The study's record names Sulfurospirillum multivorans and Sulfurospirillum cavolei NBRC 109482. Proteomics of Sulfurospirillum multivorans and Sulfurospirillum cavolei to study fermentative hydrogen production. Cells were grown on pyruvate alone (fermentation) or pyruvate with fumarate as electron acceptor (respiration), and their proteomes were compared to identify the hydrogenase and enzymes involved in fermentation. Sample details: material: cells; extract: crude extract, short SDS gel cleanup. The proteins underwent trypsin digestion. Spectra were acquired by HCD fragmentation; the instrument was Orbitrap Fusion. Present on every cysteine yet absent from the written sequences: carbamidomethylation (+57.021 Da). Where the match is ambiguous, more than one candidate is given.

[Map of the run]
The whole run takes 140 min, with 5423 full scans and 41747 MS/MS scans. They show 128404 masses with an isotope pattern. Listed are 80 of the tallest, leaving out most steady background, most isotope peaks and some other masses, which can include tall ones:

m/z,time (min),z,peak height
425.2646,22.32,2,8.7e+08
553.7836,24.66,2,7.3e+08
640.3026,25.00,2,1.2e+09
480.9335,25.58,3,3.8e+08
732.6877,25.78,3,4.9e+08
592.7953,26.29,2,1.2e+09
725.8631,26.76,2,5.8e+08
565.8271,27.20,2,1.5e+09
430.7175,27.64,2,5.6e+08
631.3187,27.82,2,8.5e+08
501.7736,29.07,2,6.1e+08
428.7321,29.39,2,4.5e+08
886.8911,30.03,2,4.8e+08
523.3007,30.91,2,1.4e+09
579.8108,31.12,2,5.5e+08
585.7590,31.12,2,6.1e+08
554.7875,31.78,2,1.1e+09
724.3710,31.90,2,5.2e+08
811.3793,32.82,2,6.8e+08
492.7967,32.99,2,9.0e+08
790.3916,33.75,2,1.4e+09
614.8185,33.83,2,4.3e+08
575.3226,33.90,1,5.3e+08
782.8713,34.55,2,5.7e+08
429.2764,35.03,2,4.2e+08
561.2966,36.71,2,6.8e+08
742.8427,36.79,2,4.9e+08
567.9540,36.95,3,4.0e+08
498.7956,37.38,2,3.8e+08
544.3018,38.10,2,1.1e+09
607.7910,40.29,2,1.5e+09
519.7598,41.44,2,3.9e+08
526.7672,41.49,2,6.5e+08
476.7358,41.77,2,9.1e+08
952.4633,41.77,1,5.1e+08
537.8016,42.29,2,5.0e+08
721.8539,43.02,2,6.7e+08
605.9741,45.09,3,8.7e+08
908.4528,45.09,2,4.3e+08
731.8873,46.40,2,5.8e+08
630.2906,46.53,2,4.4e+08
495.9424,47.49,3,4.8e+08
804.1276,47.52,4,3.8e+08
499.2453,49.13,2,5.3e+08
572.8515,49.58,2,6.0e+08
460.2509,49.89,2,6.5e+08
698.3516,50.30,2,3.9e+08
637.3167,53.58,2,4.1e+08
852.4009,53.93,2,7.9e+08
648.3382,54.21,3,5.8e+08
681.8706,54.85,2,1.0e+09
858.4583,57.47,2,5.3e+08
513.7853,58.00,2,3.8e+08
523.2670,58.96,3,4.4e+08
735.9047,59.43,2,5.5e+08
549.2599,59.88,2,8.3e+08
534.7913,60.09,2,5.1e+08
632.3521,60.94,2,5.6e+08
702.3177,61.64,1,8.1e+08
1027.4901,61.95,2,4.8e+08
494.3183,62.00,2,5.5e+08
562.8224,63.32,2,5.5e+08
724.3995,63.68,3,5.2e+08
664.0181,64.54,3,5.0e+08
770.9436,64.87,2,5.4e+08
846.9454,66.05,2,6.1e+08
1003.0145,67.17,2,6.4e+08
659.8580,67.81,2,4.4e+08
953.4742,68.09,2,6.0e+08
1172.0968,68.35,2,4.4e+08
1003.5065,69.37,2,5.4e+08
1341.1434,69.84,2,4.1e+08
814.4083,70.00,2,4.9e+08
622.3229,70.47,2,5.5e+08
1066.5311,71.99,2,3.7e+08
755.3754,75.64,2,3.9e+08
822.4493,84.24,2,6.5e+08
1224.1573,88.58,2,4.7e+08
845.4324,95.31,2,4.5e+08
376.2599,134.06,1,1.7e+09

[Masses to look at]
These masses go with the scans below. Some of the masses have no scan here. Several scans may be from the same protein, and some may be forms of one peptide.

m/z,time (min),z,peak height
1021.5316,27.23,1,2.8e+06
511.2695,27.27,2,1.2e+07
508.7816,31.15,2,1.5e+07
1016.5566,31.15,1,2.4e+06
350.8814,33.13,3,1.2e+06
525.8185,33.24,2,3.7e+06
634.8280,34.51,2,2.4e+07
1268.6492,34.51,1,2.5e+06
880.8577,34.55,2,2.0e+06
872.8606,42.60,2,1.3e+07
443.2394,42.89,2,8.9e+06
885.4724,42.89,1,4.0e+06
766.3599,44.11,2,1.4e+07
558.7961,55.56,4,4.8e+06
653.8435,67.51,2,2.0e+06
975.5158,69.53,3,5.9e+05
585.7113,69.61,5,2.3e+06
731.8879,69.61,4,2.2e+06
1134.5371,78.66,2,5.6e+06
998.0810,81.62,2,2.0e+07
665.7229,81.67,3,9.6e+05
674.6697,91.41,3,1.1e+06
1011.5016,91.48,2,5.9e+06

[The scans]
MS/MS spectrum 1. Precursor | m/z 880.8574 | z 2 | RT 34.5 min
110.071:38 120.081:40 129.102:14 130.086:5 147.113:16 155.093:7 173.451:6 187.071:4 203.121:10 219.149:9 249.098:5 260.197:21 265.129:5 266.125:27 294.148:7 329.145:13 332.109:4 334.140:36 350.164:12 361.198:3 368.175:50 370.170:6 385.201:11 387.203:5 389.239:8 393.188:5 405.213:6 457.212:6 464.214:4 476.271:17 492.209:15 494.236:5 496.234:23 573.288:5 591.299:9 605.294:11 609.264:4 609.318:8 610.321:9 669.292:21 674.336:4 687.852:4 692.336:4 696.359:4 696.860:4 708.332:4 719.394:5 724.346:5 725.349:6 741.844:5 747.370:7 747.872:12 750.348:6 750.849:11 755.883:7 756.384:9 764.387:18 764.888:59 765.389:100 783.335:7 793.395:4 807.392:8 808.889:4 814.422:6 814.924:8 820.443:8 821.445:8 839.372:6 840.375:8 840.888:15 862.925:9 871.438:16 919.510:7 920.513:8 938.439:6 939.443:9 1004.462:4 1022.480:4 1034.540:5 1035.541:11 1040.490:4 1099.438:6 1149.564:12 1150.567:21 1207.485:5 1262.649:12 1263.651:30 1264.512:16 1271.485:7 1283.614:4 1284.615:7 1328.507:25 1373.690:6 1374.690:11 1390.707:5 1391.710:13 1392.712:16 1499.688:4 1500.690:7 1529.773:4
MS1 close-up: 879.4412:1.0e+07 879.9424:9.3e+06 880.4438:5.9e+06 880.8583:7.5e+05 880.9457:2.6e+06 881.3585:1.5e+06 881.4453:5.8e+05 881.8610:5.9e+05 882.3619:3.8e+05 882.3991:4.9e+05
Possible identities: {"ADFVGGDSNDNPDYM[Oxidation]K": "99%"}
From: Amino acid ABC transporter, amino acid-binding protein LivJ/LivK-like (SMUL_0463, A0AA86AJS0)
Identified fragments:
147.113  y1
294.148  y2
457.212  y3
669.292  y5
783.335  y6
1099.438  y9
1271.485  y11
1328.507  y12
187.071  b2
334.140  b3
129.102  y1-H2O
130.086  y1-NH3
605.294  y5-CH4SO
1207.485  y11-CH4SO
1264.512  y12-CH4SO
120.081  imm(F)
Further peaks fit a co-eluting peptide: MVHQLDDVTKDSEIK, 2+, precursor 879.44. Ions: y2 260.197, b3 368.175, y3 389.239, y4 476.271, b4 496.234, y5 591.299, b5 609.318, y6 719.394, b6 724.346, y7 820.443, b7 839.372, y8 919.510, b8 938.439, y9 1034.540, y10 1149.564, y11 1262.649, y12 1390.707

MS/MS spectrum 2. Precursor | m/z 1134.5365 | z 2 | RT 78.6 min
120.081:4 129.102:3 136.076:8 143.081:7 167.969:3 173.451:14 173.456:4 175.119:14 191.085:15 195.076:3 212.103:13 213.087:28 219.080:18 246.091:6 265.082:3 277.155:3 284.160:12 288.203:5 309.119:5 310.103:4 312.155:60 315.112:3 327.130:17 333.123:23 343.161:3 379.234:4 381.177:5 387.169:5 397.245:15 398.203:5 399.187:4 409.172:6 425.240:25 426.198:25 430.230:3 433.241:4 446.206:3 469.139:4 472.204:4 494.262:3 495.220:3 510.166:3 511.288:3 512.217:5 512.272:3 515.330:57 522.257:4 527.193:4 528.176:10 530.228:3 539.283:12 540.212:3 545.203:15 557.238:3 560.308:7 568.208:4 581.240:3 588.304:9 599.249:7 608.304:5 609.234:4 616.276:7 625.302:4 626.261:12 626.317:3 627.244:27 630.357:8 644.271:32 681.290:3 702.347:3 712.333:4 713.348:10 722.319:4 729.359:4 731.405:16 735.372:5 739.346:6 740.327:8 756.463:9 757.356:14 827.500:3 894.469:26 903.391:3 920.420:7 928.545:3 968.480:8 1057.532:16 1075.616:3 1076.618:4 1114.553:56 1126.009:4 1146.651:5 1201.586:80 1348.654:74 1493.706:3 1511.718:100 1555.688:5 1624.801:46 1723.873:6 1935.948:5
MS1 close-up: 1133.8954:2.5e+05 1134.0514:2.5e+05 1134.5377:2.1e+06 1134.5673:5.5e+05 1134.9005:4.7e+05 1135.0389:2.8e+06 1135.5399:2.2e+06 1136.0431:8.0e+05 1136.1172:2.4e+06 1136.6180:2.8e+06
Possible identities: {"SMNPDVIYFSGYYTDGGLLR": "99%"}
From: Amino acid ABC transporter, amino acid-binding protein LivJ/LivK-like (SMUL_0463, A0AA86AJS0)
Identified fragments:
175.119  y1
288.203  y2
515.330  y5
630.357  y6
731.405  y7
894.469  y8
1057.532  y9
1114.553  y10
1201.586  y11
1348.654  y12
1511.718  y13
1624.801  y14
1723.873  y15
1935.948  y17
968.480  y17++
219.080  b2
333.123  b3
545.203  b5
644.271  b6
757.356  b7
920.420  b8
1493.706  y13-H2O
315.112  b3-H2O
527.193  b5-H2O
528.176  b5-NH3
626.261  b6-H2O
627.244  b6-NH3
739.346  b7-H2O
740.327  b7-NH3
903.391  b8-NH3
191.085  a2
616.276  a6
729.359  a7
212.103  internal NP
213.087  internal PD
246.091  internal MN
277.155  internal IY
312.155  internal PDV
327.130  internal NPD
343.161  internal DGGL
425.240  internal PDVI
426.198  internal NPDV
588.304  internal PDVIY
735.372  internal PDVIYF
120.081  imm(F)
136.076  imm(Y)

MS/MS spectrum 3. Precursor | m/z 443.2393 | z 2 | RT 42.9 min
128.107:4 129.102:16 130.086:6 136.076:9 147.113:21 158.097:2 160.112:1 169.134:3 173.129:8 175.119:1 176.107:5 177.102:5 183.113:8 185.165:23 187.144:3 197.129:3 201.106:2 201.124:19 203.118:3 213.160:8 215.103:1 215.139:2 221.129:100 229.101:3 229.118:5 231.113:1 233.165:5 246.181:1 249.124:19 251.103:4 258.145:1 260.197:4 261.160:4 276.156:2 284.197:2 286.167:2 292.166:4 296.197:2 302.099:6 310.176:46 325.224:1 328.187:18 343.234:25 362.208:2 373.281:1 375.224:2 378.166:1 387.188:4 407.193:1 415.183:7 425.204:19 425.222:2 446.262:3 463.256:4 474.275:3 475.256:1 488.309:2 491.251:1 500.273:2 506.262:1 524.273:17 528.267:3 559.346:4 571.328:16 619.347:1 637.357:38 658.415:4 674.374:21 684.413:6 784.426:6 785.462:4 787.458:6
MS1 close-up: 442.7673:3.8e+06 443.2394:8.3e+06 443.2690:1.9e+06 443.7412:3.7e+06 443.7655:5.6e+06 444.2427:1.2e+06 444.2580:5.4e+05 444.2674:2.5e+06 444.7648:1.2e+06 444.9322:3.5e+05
Possible identities: {"TFLVDYK": "99%"}
From: Amino acid ABC transporter, amino acid-binding protein LivJ/LivK-like (SMUL_0463, A0AA86AJS0)
Identified fragments:
147.113  y1
310.176  y2
425.204  y3
524.273  y4
637.357  y5
784.426  y6
249.124  b2
362.208  b3
129.102  y1-H2O
130.086  y1-NH3
292.166  y2-H2O
407.193  y3-H2O
506.262  y4-H2O
619.347  y5-H2O
231.113  b2-H2O
221.129  a2
185.165  internal LV-CO
213.160  internal LV
215.103  internal VD
233.165  internal FL-CO
261.160  internal FL
328.187  internal LVD
378.166  internal VDY
475.256  internal FLVD
491.251  internal LVDY
136.076  imm(Y)
Further peaks fit a co-eluting peptide: VTLPMPVK, 2+, precursor 442.77. Ions: b2 201.124, y2 246.181, y3 343.234, y4 474.275, y5 571.328, y6 684.413, y7 785.462

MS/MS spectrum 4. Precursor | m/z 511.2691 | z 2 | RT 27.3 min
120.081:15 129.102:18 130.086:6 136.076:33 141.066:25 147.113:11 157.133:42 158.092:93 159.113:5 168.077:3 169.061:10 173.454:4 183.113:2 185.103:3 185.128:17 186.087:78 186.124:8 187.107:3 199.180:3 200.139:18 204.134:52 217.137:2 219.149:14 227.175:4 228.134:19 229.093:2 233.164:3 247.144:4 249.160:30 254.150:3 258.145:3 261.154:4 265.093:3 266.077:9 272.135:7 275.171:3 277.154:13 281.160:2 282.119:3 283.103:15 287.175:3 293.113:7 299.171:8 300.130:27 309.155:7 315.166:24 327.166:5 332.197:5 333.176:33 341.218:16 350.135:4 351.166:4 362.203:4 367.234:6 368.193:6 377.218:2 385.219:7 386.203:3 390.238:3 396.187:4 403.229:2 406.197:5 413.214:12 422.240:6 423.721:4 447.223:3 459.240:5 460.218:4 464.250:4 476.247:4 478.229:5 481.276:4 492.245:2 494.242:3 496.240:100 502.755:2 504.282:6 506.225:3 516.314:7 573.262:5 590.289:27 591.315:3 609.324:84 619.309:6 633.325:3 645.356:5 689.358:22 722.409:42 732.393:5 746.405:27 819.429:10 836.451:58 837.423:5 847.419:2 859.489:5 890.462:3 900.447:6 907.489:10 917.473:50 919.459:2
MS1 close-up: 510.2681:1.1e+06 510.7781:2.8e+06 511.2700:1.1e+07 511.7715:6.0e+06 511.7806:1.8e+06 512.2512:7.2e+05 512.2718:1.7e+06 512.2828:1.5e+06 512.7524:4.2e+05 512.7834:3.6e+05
Possible identities: {"NANIIYEGK": "99%"}
From: Amino acid ABC transporter, amino acid-binding protein LivJ/LivK-like (SMUL_0463, A0AA86AJS0)
Identified fragments:
147.113  y1
204.134  y2
333.176  y3
496.240  y4
609.324  y5
722.409  y6
836.451  y7
907.489  y8
186.087  b2
300.130  b3
413.214  b4
689.358  b6
129.102  y1-H2O
130.086  y1-NH3
186.124  y2-H2O
187.107  y2-NH3
315.166  y3-H2O
478.229  y4-H2O
591.315  y5-H2O
819.429  y7-NH3
890.462  y8-NH3
168.077  b2-H2O
169.061  b2-NH3
282.119  b3-H2O
283.103  b3-NH3
396.187  b4-NH3
158.092  a2
272.135  a3
385.219  a4
502.755  parent-NH3++
199.180  internal II-CO
200.139  internal NI-CO
227.175  internal II
228.134  internal NI
249.160  internal IY-CO
277.154  internal IY
293.113  internal YE
299.171  internal ANI
341.218  internal NII
350.135  internal YEG
390.238  internal IIY
406.197  internal IYE
504.282  internal NIIY
136.076  imm(Y)
Further peaks fit a co-eluting peptide: ALFVNNTNK, 2+, precursor 510.78. Ions: b2 185.128, y2 261.154, b3 332.197, y3 362.203, y4 476.247, y5 590.289

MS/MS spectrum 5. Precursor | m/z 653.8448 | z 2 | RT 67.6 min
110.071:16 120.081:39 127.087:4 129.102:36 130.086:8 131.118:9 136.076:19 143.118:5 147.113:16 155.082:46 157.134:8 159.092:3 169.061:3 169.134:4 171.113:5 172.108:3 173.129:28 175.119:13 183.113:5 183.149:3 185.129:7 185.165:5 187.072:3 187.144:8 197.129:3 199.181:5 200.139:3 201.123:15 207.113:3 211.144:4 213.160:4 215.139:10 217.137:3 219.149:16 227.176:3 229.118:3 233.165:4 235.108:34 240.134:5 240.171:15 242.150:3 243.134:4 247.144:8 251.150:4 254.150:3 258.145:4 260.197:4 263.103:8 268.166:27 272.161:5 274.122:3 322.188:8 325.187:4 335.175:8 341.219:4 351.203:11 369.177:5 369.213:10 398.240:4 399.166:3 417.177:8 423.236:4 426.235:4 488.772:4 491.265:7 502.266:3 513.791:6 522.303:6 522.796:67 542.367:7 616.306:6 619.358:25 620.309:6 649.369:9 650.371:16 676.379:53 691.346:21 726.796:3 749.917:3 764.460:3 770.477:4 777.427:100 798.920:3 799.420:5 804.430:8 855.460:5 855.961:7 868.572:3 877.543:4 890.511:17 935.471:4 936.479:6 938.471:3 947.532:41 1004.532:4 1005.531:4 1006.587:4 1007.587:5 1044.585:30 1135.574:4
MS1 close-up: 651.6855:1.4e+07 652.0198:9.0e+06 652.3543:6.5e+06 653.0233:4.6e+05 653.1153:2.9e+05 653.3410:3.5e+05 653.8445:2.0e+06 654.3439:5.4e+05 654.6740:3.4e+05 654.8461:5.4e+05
Possible identities: {"DFPGITGPVTFR": "99%"}
From: Amino acid ABC transporter, amino acid-binding protein LivJ/LivK-like (SMUL_0463, A0AA86AJS0)
Identified fragments:
175.119  y1
322.188  y2
423.236  y3
522.303  y4
619.358  y5
676.379  y6
777.427  y7
890.511  y8
947.532  y9
1044.585  y10
522.796  y10++
263.103  b2
417.177  b4
513.791  y10-H2O++
399.166  b4-H2O
235.108  a2
127.087  internal PG-CO
143.118  internal GI-CO
155.082  internal PG
169.134  internal PV-CO
171.113  internal GI
173.129  internal VT-CO
183.113  internal VT-H2O
187.144  internal IT-CO
197.129  internal PV
201.123  internal VT
215.139  internal IT
254.150  internal GPV
268.166  internal PGI
272.161  internal GIT
369.213  internal PGIT
426.235  internal PGITG
120.081  imm(F)

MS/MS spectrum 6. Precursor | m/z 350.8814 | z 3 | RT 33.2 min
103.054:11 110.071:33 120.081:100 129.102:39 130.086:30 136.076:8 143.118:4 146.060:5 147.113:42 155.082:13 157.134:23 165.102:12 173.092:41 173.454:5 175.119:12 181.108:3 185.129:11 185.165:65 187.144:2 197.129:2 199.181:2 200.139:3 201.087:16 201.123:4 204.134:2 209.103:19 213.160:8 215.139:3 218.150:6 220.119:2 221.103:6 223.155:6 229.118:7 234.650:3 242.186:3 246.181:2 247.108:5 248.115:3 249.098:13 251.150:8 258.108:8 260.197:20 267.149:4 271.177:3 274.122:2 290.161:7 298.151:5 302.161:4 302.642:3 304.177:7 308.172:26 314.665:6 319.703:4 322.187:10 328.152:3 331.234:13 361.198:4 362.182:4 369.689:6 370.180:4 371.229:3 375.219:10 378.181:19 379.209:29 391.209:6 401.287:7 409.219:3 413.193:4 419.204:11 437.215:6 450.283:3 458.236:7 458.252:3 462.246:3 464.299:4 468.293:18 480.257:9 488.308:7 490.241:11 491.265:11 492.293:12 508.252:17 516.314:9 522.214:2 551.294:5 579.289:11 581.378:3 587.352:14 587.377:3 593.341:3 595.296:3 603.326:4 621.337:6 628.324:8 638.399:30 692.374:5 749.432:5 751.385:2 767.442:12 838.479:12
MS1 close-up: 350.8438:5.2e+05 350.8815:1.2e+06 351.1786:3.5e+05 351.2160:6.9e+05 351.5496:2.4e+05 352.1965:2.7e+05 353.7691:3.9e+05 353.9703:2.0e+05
Possible identities: {"VIAEGLHALK": "99%"}
From: Amino acid ABC transporter, amino acid-binding protein LivJ/LivK-like (SMUL_0463, A0AA86AJS0)
Identified fragments:
147.113  y1
260.197  y2
331.234  y3
468.293  y4
234.650  y4++
581.378  y5
638.399  y6
319.703  y6++
767.442  y7
838.479  y8
213.160  b2
129.102  y1-H2O
130.086  y1-NH3
242.186  y2-H2O
450.283  y4-H2O
749.432  y7-H2O
375.219  y7-H2O++
185.165  a2
258.108  internal AEG
308.172  internal GLH
322.187  internal LHA
379.209  internal GLHA
437.215  internal EGLH
110.071  imm(H)

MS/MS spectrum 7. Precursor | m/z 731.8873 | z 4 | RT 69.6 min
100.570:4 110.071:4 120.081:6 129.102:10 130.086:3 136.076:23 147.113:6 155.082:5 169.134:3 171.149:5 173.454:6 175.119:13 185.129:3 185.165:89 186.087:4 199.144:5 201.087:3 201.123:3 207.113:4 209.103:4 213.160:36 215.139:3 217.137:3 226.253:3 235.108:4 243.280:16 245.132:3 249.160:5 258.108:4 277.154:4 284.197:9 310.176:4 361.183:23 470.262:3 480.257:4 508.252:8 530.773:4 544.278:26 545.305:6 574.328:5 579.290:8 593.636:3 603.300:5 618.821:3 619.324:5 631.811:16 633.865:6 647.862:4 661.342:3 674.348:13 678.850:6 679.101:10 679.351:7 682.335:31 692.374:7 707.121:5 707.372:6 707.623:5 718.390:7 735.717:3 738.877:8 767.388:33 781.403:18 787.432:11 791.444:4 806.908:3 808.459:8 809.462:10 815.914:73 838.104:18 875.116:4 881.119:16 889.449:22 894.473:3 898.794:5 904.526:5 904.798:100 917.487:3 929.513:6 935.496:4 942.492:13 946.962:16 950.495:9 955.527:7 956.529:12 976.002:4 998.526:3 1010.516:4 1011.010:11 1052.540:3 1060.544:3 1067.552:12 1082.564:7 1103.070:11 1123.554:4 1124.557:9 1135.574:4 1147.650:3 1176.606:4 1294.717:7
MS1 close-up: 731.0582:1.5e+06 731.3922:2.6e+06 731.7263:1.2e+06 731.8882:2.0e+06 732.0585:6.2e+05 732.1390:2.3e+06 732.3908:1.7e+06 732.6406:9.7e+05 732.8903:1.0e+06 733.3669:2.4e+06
Possible identities: {"VIAEGLHALKDFPGITGPVTFREDGER": "99%"}
From: Amino acid ABC transporter, amino acid-binding protein LivJ/LivK-like (SMUL_0463, A0AA86AJS0)
Identified fragments:
175.119  y1
361.183  y3
603.300  y10++
631.811  y11++
682.335  y12++
738.877  y13++
767.388  y14++
815.914  y15++
544.278  y15+++
889.449  y16++
946.962  y17++
1011.010  y18++
674.348  y18+++
1067.552  y19++
1103.070  y20++
735.717  y20+++
781.403  y21+++
838.104  y23+++
881.119  y24+++
904.798  y25+++
678.850  y25++++
942.492  y26+++
707.121  y26++++
213.160  b2
284.197  b3
470.262  b5
791.444  b8
904.526  b9
1147.650  b11
574.328  b11++
1294.717  b12
647.862  b12++
806.908  y15-H2O++
185.165  a2
155.082  internal PG
185.129  internal IA
201.087  internal AE
201.123  internal VT
209.103  internal HA
215.139  internal IT
258.108  internal AEG
110.071  imm(H)
120.081  imm(F)
679.101  y25++++ 13C
679.351  y25++++ 13C2
707.372  y26++++ 13C
707.623  y26++++ 13C2

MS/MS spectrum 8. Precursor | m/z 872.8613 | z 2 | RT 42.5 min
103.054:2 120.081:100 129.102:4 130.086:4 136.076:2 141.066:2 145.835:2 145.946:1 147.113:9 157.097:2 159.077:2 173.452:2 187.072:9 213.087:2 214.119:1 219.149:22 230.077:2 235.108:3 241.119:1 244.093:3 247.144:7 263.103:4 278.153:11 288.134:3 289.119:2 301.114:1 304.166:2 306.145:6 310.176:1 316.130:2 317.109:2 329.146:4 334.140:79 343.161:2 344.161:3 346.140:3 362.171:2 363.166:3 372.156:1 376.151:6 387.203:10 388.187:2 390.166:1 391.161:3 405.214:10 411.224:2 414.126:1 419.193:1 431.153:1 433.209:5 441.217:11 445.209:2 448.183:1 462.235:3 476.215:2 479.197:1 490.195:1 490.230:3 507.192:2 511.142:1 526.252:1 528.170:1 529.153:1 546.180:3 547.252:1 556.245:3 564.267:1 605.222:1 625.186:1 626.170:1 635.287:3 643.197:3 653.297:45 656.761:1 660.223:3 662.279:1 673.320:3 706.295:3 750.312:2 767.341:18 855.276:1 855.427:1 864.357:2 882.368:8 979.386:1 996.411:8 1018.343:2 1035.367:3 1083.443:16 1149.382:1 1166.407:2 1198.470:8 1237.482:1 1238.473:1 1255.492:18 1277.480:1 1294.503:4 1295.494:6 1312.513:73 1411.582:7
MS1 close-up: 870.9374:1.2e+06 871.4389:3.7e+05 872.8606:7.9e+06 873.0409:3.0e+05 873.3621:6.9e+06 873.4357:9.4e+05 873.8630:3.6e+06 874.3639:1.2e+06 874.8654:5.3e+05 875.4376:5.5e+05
Compared with scan 1, this peptide measures about 15.99 Da lighter. The peaks in common include scan 1's b2, b3 and y1. Shifted by that mass: scan 1's y2 to 278.153, y3 to 441.217, y5 to 653.297, y6 to 767.341, y9 to 1083.443.
Possible identities: {"ADFVGGDSNDNPDYMK": "99%"}
From: Amino acid ABC transporter, amino acid-binding protein LivJ/LivK-like (SMUL_0463, A0AA86AJS0)
Identified fragments:
147.113  y1
278.153  y2
441.217  y3
556.245  y4
653.297  y5
767.341  y6
882.368  y7
996.411  y8
1083.443  y9
1198.470  y10
1255.492  y11
1312.513  y12
656.761  y12++
1411.582  y13
706.295  y13++
187.072  b2
334.140  b3
433.209  b4
490.230  b5
547.252  b6
662.279  b7
129.102  y1-H2O
130.086  y1-NH3
635.287  y5-H2O
750.312  y6-NH3
979.386  y8-NH3
490.195  y8-NH3++
1237.482  y11-H2O
1238.473  y11-NH3
1294.503  y12-H2O
1295.494  y12-NH3
316.130  b3-H2O
159.077  a2
306.145  a3
405.214  a4
462.235  a5
157.097  internal VG
213.087  internal PD
214.119  internal VGG
219.149  internal FV-CO
230.077  internal ND
235.108  internal DF-CO
247.144  internal FV
263.103  internal DF
304.166  internal FVG
317.109  internal DSN
329.146  internal VGGD
362.171  internal DFV
376.151  internal PDY
419.193  internal DFVG
431.153  internal SNDN
507.192  internal PDYM
120.081  imm(F)
136.076  imm(Y)

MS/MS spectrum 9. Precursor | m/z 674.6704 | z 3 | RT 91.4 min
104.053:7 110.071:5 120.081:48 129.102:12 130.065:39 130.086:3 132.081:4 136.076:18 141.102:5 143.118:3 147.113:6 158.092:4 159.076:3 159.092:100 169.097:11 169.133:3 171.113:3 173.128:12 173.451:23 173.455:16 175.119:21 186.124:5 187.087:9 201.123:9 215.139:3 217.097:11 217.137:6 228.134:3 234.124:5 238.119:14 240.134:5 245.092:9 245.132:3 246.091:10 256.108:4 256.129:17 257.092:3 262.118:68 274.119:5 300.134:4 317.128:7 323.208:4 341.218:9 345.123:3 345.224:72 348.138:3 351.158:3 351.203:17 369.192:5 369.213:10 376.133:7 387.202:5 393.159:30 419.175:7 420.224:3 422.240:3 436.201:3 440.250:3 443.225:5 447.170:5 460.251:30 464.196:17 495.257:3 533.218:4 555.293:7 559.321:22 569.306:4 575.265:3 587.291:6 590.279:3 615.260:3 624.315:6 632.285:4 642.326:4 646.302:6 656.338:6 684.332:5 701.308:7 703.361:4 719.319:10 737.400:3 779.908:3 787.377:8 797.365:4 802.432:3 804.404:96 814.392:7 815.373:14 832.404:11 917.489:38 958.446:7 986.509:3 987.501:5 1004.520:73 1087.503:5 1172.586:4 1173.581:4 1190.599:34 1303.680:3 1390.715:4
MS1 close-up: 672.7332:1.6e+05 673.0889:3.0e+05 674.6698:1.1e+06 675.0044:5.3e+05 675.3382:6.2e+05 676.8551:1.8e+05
Possible identities: {"FNMAPASIWSLMNVDGLR": "99%"}
From: Amino acid ABC transporter, amino acid-binding protein LivJ/LivK-like (SMUL_0463, A0AA86AJS0)
Identified fragments:
175.119  y1
345.224  y3
460.251  y4
559.321  y5
804.404  y7
917.489  y8
1004.520  y9
1190.599  y10
1303.680  y11
1390.715  y12
779.908  y14++
262.118  b2
393.159  b3
464.196  b4
632.285  b6
719.319  b7
832.404  b8
158.092  y1-NH3
443.225  y4-NH3
656.338  y6-NH3
787.377  y7-NH3
986.509  y9-H2O
987.501  y9-NH3
1172.586  y10-H2O
1173.581  y10-NH3
587.291  y10-NH3++
245.092  b2-NH3
376.133  b3-NH3
447.170  b4-NH3
615.260  b6-NH3
701.308  b7-H2O
814.392  b8-H2O
815.373  b8-NH3
1087.503  b10-H2O
234.124  a2
436.201  a4
141.102  internal AP-CO
143.118  internal GL-CO
159.076  internal AS
169.097  internal AP
171.113  internal GL
173.128  internal SI-CO
201.123  internal SI
217.137  internal LM-CO
238.119  internal PAS-H2O
240.134  internal APA
245.132  internal LM
246.091  internal NM
256.108  internal WS-H2O
256.129  internal PAS
274.119  internal WS
317.128  internal NMA
369.192  internal SIW-H2O
369.213  internal PASI
387.202  internal SIW
555.293  internal PASIW
642.326  internal PASIWS
104.053  imm(M)
120.081  imm(F)
159.092  imm(W)

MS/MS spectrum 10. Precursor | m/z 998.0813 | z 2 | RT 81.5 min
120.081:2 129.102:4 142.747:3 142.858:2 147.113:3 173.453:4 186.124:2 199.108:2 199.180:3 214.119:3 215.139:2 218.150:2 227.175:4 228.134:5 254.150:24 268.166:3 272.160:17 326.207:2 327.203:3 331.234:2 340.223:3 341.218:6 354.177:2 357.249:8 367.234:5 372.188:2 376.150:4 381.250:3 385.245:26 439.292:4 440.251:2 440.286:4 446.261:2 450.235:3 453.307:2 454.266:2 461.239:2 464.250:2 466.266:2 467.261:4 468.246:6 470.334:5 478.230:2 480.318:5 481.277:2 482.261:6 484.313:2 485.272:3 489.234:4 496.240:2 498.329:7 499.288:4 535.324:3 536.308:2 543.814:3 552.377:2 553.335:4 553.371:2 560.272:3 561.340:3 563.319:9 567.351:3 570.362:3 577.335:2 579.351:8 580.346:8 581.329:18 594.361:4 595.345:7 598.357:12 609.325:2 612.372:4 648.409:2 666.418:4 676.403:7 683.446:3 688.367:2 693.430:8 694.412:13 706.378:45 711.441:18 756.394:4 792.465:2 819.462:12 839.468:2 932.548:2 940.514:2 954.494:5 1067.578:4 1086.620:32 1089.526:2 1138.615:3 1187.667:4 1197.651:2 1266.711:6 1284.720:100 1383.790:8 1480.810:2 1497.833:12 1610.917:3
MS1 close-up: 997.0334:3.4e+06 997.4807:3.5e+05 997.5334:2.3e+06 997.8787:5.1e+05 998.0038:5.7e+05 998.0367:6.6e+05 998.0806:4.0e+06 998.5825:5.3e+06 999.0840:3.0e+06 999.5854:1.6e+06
Possible identities: {"GTLLINVPTPGILPYDIAK": "99%"}
From: Amino acid ABC transporter, amino acid-binding protein LivJ/LivK-like (SMUL_0463, A0AA86AJS0)
Identified fragments:
147.113  y1
218.150  y2
331.234  y3
446.261  y4
609.325  y5
706.378  y6
819.462  y7
932.548  y8
1086.620  y10
543.814  y10++
1187.667  y11
1284.720  y12
1383.790  y13
1497.833  y14
1610.917  y15
272.160  b3
385.245  b4
498.329  b5
612.372  b6
711.441  b7
129.102  y1-H2O
688.367  y6-H2O
1266.711  y12-H2O
1480.810  y14-NH3
254.150  b3-H2O
367.234  b4-H2O
480.318  b5-H2O
594.361  b6-H2O
595.345  b6-NH3
693.430  b7-H2O
694.412  b7-NH3
357.249  a4
470.334  a5
683.446  a7
186.124  internal NV-CO
199.108  internal PT
199.180  internal LL-CO
214.119  internal NV
215.139  internal TL
227.175  internal LL
228.134  internal IN
268.166  internal PGI
327.203  internal INV
341.218  internal LIN
376.150  internal PYD
381.250  internal PGIL
440.286  internal LINV
466.266  internal PTPGI
489.234  internal LPYD
560.272  internal PYDIA
579.351  internal PTPGIL

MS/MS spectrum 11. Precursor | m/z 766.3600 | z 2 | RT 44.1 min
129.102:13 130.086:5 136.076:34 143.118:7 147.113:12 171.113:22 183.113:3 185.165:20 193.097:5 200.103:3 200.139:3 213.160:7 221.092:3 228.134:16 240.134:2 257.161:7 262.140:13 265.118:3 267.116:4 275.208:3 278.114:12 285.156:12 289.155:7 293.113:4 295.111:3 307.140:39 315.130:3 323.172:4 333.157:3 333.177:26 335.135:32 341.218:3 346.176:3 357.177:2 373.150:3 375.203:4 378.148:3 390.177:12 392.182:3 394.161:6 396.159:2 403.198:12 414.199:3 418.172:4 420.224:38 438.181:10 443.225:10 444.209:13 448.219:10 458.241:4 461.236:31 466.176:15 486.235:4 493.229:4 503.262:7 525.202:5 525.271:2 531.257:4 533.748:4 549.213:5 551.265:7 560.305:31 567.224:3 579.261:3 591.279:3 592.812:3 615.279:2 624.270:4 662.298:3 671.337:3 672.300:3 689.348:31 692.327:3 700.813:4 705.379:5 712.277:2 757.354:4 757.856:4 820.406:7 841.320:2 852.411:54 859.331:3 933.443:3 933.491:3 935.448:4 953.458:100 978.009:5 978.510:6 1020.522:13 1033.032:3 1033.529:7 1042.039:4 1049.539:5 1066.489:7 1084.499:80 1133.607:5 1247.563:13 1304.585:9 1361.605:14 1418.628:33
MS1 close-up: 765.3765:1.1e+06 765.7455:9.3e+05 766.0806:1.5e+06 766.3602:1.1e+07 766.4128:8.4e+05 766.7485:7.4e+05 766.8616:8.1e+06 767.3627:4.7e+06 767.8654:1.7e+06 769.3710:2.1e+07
Possible identities: {"IGGGYMTYEVQADK": "99%"}
From: Amino acid ABC transporter, amino acid-binding protein LivJ/LivK-like (SMUL_0463, A0AA86AJS0)
Identified fragments:
147.113  y1
262.140  y2
333.177  y3
461.236  y4
560.305  y5
689.348  y6
852.411  y7
953.458  y8
1084.499  y9
1247.563  y10
1304.585  y11
1361.605  y12
1418.628  y13
171.113  b2
228.134  b3
285.156  b4
448.219  b5
579.261  b6
129.102  y1-H2O
130.086  y1-NH3
443.225  y4-H2O
444.209  y4-NH3
671.337  y6-H2O
935.448  y8-H2O
1066.489  y9-H2O
533.748  y9-H2O++
615.279  y10-H2O++
672.300  y12-H2O++
700.813  y13-H2O++
662.298  b7-H2O
143.118  a2
200.139  a3
257.161  a4
420.224  a5
551.265  a6
757.354  parent-H2O++
193.097  internal GY-CO
200.103  internal QA
221.092  internal GY
265.118  internal TY
267.116  internal YM-CO
278.114  internal GGY
293.113  internal YE
295.111  internal YM
315.130  internal QAD
335.135  internal GGGY
357.177  internal EVQ
378.148  internal YMT-H2O
392.182  internal YEV
394.161  internal TYE
396.159  internal YMT
414.199  internal VQAD
493.229  internal TYEV
525.202  internal MTYE
136.076  imm(Y)
757.856  parent-H2O++ 13C
Further peaks fit a co-eluting peptide: LVQAEVSHANILSIDTEEAKK, 3+, precursor 765.75. Ions: b2 213.160, y2 275.208, b3 341.218, y6 705.379, y7 820.406, y8 933.491, y9 1020.522, b10 1049.539, y10 1133.607

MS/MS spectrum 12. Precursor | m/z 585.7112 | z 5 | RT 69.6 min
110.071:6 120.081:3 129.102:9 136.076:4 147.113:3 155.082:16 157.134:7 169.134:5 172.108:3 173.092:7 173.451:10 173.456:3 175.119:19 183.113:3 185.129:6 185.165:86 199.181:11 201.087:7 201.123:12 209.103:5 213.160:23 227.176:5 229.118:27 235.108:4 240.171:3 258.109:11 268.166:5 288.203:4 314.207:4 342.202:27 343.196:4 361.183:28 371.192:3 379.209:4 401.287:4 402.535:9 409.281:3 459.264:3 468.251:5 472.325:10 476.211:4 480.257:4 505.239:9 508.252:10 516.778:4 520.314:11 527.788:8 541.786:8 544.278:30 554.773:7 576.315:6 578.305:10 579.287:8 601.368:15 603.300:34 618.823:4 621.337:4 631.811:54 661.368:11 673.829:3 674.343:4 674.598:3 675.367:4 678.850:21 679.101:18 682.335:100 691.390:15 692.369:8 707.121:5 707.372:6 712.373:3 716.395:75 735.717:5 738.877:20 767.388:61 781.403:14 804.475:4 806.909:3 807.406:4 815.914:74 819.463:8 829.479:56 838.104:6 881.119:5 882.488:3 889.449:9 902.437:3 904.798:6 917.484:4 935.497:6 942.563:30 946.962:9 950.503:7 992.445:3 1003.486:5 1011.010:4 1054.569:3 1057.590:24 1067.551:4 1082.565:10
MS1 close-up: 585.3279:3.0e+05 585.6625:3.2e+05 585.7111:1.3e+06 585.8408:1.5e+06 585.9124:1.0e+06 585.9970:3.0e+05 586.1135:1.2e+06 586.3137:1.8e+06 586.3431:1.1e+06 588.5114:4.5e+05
Same neutral mass as scan 7, at another charge and at about the same time. Shared peaks include scan 7's y18++, y18+++, y19++, y20+++, y21+++, y23+++, y24+++ and y25+++.
Possible identities: {"VIAEGLHALKDFPGITGPVTFREDGER": "99%"}
From: Amino acid ABC transporter, amino acid-binding protein LivJ/LivK-like (SMUL_0463, A0AA86AJS0)
Identified fragments:
175.119  y1
361.183  y3
476.211  y4
505.239  y8++
554.773  y9++
603.300  y10++
402.535  y10+++
631.811  y11++
682.335  y12++
738.877  y13++
767.388  y14++
815.914  y15++
544.278  y15+++
889.449  y16++
946.962  y17++
1011.010  y18++
674.343  y18+++
1067.551  y19++
735.717  y20+++
781.403  y21+++
838.104  y23+++
881.119  y24+++
904.798  y25+++
213.160  b2
917.484  b26+++
992.445  y8-NH3
806.909  y15-H2O++
807.406  y15-NH3++
185.165  a2
155.082  internal PG
157.134  internal IA-CO
173.092  internal AE-CO
183.113  internal VT-H2O
185.129  internal IA
201.087  internal AE
201.123  internal VT
209.103  internal HA
258.109  internal AEG
268.166  internal PGI
371.192  internal IAEG
110.071  imm(H)
120.081  imm(F)
Further peaks fit a co-eluting peptide: IHQAQILMDALPYIK, 3+, precursor 585.33. Ions: y1 147.113, b3 379.209, y4 520.314, b5 578.305, b6 691.390, b7 804.475, y7 819.463, y8 950.503

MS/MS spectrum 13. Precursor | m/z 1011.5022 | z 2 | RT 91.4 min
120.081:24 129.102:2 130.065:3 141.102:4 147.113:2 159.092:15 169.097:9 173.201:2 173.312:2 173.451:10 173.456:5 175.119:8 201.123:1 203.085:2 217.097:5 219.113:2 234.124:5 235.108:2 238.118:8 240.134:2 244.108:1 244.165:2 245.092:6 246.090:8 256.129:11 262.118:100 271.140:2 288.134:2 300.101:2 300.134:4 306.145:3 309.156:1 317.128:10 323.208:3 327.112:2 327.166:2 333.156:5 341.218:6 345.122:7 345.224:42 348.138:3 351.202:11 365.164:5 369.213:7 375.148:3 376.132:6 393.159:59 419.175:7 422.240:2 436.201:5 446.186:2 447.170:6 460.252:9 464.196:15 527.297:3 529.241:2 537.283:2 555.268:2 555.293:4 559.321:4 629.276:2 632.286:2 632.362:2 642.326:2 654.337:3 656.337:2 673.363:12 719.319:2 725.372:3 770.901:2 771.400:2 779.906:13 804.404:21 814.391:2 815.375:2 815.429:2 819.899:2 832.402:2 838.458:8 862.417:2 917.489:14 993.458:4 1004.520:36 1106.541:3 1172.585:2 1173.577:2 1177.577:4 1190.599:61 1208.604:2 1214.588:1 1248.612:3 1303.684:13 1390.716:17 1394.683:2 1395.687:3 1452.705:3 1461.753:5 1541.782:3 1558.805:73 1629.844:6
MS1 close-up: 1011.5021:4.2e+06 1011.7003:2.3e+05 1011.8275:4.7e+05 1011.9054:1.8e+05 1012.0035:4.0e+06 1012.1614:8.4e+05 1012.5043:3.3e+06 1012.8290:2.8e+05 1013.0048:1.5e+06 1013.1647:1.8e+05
Same neutral mass as scan 9, at another charge and at about the same time. Shared peaks include scan 9's y5, y7, y8, y9, y10, y11, y12 and y14++.
Possible identities: {"FNMAPASIWSLMNVDGLR": "99%"}
From: Amino acid ABC transporter, amino acid-binding protein LivJ/LivK-like (SMUL_0463, A0AA86AJS0)
Identified fragments:
175.119  y1
345.224  y3
460.252  y4
559.321  y5
673.363  y6
804.404  y7
917.489  y8
1004.520  y9
1190.599  y10
1303.684  y11
1390.716  y12
1461.753  y13
1558.805  y14
779.906  y14++
1629.844  y15
815.429  y15++
262.118  b2
393.159  b3
464.196  b4
632.286  b6
719.319  b7
832.402  b8
656.337  y6-NH3
1172.585  y10-H2O
1173.577  y10-NH3
1541.782  y14-NH3
770.901  y14-H2O++
771.400  y14-NH3++
244.108  b2-H2O
245.092  b2-NH3
375.148  b3-H2O
376.132  b3-NH3
446.186  b4-H2O
447.170  b4-NH3
814.391  b8-H2O
815.375  b8-NH3
234.124  a2
365.164  a3
436.201  a4
141.102  internal AP-CO
169.097  internal AP
201.123  internal SI
203.085  internal MA
238.118  internal PAS-H2O
240.134  internal APA
246.090  internal NM
256.129  internal PAS
317.128  internal NMA
327.166  internal APAS
369.213  internal PASI
555.293  internal PASIW
642.326  internal PASIWS
120.081  imm(F)
159.092  imm(W)

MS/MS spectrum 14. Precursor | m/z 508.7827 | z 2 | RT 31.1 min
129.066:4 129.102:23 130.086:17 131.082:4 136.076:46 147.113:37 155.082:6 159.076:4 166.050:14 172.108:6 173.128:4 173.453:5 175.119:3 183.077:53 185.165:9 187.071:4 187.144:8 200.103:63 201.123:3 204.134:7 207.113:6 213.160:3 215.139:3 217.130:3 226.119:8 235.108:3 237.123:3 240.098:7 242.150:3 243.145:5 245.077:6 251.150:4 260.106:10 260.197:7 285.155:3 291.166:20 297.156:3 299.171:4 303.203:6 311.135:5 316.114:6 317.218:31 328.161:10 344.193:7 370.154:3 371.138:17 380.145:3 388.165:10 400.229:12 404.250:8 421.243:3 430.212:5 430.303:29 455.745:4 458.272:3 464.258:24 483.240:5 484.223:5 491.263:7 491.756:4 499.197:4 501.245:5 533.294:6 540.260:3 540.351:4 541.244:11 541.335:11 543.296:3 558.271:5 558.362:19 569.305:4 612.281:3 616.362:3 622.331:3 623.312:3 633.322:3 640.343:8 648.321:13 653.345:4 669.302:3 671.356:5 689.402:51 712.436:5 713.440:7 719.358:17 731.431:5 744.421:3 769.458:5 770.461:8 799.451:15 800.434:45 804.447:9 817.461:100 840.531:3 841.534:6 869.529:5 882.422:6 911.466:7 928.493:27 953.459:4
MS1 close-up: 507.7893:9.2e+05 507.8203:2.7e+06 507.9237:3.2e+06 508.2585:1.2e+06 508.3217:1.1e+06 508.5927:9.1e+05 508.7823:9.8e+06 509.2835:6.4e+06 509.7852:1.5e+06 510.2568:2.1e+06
Possible identities: {"AQQMQLGIK": "99%"}
From: Amino acid ABC transporter, amino acid-binding protein LivJ/LivK-like (SMUL_0463, A0AA86AJS0)
Identified fragments:
147.113  y1
260.197  y2
317.218  y3
430.303  y4
558.362  y5
689.402  y6
817.461  y7
200.103  b2
328.161  b3
129.102  y1-H2O
130.086  y1-NH3
541.335  y5-NH3
800.434  y7-NH3
928.493  y8-NH3
183.077  b2-NH3
311.135  b3-NH3
172.108  a2
242.150  internal QL
260.106  internal QM
299.171  internal QLG
388.165  internal QQM
430.212  internal MQLG
Further peaks fit a co-eluting peptide: NKTPQAYADEISGK, 3+, precursor 507.92. Ions: y2 204.134, b2 243.145, y3 291.166, b3 344.193, y4 404.250, y5 533.294, b5 569.305, b6 640.343, y6 648.321, y7 719.358, y8 882.422, y9 953.459

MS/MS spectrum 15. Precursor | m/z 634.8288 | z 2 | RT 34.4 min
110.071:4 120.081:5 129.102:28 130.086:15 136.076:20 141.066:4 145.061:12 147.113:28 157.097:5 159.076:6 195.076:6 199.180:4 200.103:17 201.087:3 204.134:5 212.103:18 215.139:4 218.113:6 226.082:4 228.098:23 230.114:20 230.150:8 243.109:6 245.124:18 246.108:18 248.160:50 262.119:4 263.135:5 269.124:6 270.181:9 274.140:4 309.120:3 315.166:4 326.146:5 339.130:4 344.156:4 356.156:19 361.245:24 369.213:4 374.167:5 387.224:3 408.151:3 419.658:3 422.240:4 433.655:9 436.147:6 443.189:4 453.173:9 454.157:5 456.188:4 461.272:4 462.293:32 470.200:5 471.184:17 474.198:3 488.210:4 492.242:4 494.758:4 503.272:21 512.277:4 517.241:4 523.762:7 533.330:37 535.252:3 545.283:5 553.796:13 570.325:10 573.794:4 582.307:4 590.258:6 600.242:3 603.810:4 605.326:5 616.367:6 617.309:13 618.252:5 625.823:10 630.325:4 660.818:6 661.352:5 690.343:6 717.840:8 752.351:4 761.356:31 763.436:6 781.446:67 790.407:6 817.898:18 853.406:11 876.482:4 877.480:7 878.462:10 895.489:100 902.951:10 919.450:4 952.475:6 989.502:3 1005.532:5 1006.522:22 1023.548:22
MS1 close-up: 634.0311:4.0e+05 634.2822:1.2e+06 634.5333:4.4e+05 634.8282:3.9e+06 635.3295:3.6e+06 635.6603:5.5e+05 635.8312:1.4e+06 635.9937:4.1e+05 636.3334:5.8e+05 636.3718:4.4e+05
Possible identities: {"SGTQNFTATLTK": "99%"}
From: Amino acid ABC transporter, amino acid-binding protein LivJ/LivK-like (SMUL_0463, A0AA86AJS0)
Identified fragments:
147.113  y1
248.160  y2
361.245  y3
462.293  y4
533.330  y5
781.446  y7
895.489  y8
1023.548  y9
512.277  y9++
145.061  b2
246.108  b3
374.167  b4
488.210  b5
129.102  y1-H2O
130.086  y1-NH3
230.150  y2-H2O
616.367  y6-H2O
763.436  y7-H2O
877.480  y8-H2O
878.462  y8-NH3
1005.532  y9-H2O
1006.522  y9-NH3
503.272  y9-H2O++
553.796  y10-H2O++
582.307  y11-H2O++
228.098  b3-H2O
356.156  b4-H2O
470.200  b5-H2O
471.184  b5-NH3
618.252  b6-NH3
218.113  a3
625.823  parent-H2O++
141.066  internal GT-H2O
159.076  internal GT
212.103  internal TQ-H2O
215.139  internal TL
230.114  internal TQ
243.109  internal QN
262.119  internal NF
274.140  internal TAT
326.146  internal TQN-H2O
344.156  internal TQN
387.224  internal TATL
120.081  imm(F)

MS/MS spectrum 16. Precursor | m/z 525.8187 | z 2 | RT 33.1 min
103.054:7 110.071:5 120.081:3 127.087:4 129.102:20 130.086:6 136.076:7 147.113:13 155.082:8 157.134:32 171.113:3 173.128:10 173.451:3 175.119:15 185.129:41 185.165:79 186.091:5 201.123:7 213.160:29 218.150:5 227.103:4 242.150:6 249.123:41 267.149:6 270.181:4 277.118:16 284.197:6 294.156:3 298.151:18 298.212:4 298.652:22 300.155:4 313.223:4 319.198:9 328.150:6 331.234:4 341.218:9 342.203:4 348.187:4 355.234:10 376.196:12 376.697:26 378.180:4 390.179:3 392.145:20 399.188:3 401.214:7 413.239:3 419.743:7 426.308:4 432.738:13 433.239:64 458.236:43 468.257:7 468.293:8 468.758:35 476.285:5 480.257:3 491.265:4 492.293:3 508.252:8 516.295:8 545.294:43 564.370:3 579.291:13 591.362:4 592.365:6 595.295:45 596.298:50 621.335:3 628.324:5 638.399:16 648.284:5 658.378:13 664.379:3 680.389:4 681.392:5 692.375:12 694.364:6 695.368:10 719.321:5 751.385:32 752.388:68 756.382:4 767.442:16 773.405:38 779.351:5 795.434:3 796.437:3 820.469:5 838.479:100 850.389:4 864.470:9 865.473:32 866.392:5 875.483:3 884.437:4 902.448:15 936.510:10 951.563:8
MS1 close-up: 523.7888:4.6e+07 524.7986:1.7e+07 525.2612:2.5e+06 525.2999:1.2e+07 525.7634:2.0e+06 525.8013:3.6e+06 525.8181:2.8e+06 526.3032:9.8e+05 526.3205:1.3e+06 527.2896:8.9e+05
The same neutral mass as scan 6, at another charge and at about the same time. Recurring here: scan 6's b2, y1, y3, y4, y6, y7 and y8.
Possible identities: {"VIAEGLHALK": "98%"}
From: Amino acid ABC transporter, amino acid-binding protein LivJ/LivK-like (SMUL_0463, A0AA86AJS0)
Identified fragments:
147.113  y1
331.234  y3
468.293  y4
638.399  y6
767.442  y7
838.479  y8
419.743  y8++
951.563  y9
476.285  y9++
213.160  b2
284.197  b3
413.239  b4
129.102  y1-H2O
130.086  y1-NH3
313.223  y3-H2O
820.469  y8-H2O
185.165  a2
300.155  internal EGL
110.071  imm(H)

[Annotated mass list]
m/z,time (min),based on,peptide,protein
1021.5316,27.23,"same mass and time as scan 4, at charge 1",NANIIYEGK,"Amino acid ABC transporter, amino acid-binding protein LivJ/LivK-like (A0AA86AJS0)"
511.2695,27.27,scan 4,NANIIYEGK,"Amino acid ABC transporter, amino acid-binding protein LivJ/LivK-like (A0AA86AJS0)"
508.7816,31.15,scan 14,AQQMQLGIK,"Amino acid ABC transporter, amino acid-binding protein LivJ/LivK-like (A0AA86AJS0)"
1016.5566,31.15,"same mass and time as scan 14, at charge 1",AQQMQLGIK,"Amino acid ABC transporter, amino acid-binding protein LivJ/LivK-like (A0AA86AJS0)"
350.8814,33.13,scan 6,VIAEGLHALK,"Amino acid ABC transporter, amino acid-binding protein LivJ/LivK-like (A0AA86AJS0)"
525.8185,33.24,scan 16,VIAEGLHALK,"Amino acid ABC transporter, amino acid-binding protein LivJ/LivK-like (A0AA86AJS0)"
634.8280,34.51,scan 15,SGTQNFTATLTK,"Amino acid ABC transporter, amino acid-binding protein LivJ/LivK-like (A0AA86AJS0)"
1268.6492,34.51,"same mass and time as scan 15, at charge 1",SGTQNFTATLTK,"Amino acid ABC transporter, amino acid-binding protein LivJ/LivK-like (A0AA86AJS0)"
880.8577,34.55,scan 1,ADFVGGDSNDNPDYM[Oxidation]K,"Amino acid ABC transporter, amino acid-binding protein LivJ/LivK-like (A0AA86AJS0)"
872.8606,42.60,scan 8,ADFVGGDSNDNPDYMK,"Amino acid ABC transporter, amino acid-binding protein LivJ/LivK-like (A0AA86AJS0)"
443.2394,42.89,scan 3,TFLVDYK,"Amino acid ABC transporter, amino acid-binding protein LivJ/LivK-like (A0AA86AJS0)"
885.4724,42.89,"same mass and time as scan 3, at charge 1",TFLVDYK,"Amino acid ABC transporter, amino acid-binding protein LivJ/LivK-like (A0AA86AJS0)"
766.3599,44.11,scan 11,IGGGYMTYEVQADK,"Amino acid ABC transporter, amino acid-binding protein LivJ/LivK-like (A0AA86AJS0)"
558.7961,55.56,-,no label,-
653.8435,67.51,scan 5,DFPGITGPVTFR,"Amino acid ABC transporter, amino acid-binding protein LivJ/LivK-like (A0AA86AJS0)"
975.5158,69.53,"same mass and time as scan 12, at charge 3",VIAEGLHALKDFPGITGPVTFREDGER,"Amino acid ABC transporter, amino acid-binding protein LivJ/LivK-like (A0AA86AJS0)"
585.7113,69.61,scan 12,VIAEGLHALKDFPGITGPVTFREDGER,"Amino acid ABC transporter, amino acid-binding protein LivJ/LivK-like (A0AA86AJS0)"
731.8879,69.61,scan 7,VIAEGLHALKDFPGITGPVTFREDGER,"Amino acid ABC transporter, amino acid-binding protein LivJ/LivK-like (A0AA86AJS0)"
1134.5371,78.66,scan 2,SMNPDVIYFSGYYTDGGLLR,"Amino acid ABC transporter, amino acid-binding protein LivJ/LivK-like (A0AA86AJS0)"
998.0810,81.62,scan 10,GTLLINVPTPGILPYDIAK,"Amino acid ABC transporter, amino acid-binding protein LivJ/LivK-like (A0AA86AJS0)"
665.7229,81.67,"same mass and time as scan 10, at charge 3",GTLLINVPTPGILPYDIAK,"Amino acid ABC transporter, amino acid-binding protein LivJ/LivK-like (A0AA86AJS0)"
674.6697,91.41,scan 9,FNMAPASIWSLMNVDGLR,"Amino acid ABC transporter, amino acid-binding protein LivJ/LivK-like (A0AA86AJS0)"
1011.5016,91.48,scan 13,FNMAPASIWSLMNVDGLR,"Amino acid ABC transporter, amino acid-binding protein LivJ/LivK-like (A0AA86AJS0)"

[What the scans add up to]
- Scans 1, 2, 3, 4, 5, 6, 7, 8, 9, 10, 11, 12, 13, 14, 15 and 16: 12 peptides of Amino acid ABC transporter, amino acid-binding protein LivJ/LivK-like (SMUL_0463, A0AA86AJS0). These scans cover residues 209-217, 220-231, 234-278, 286-311, 314-331 and 347-387 of its 394 residues.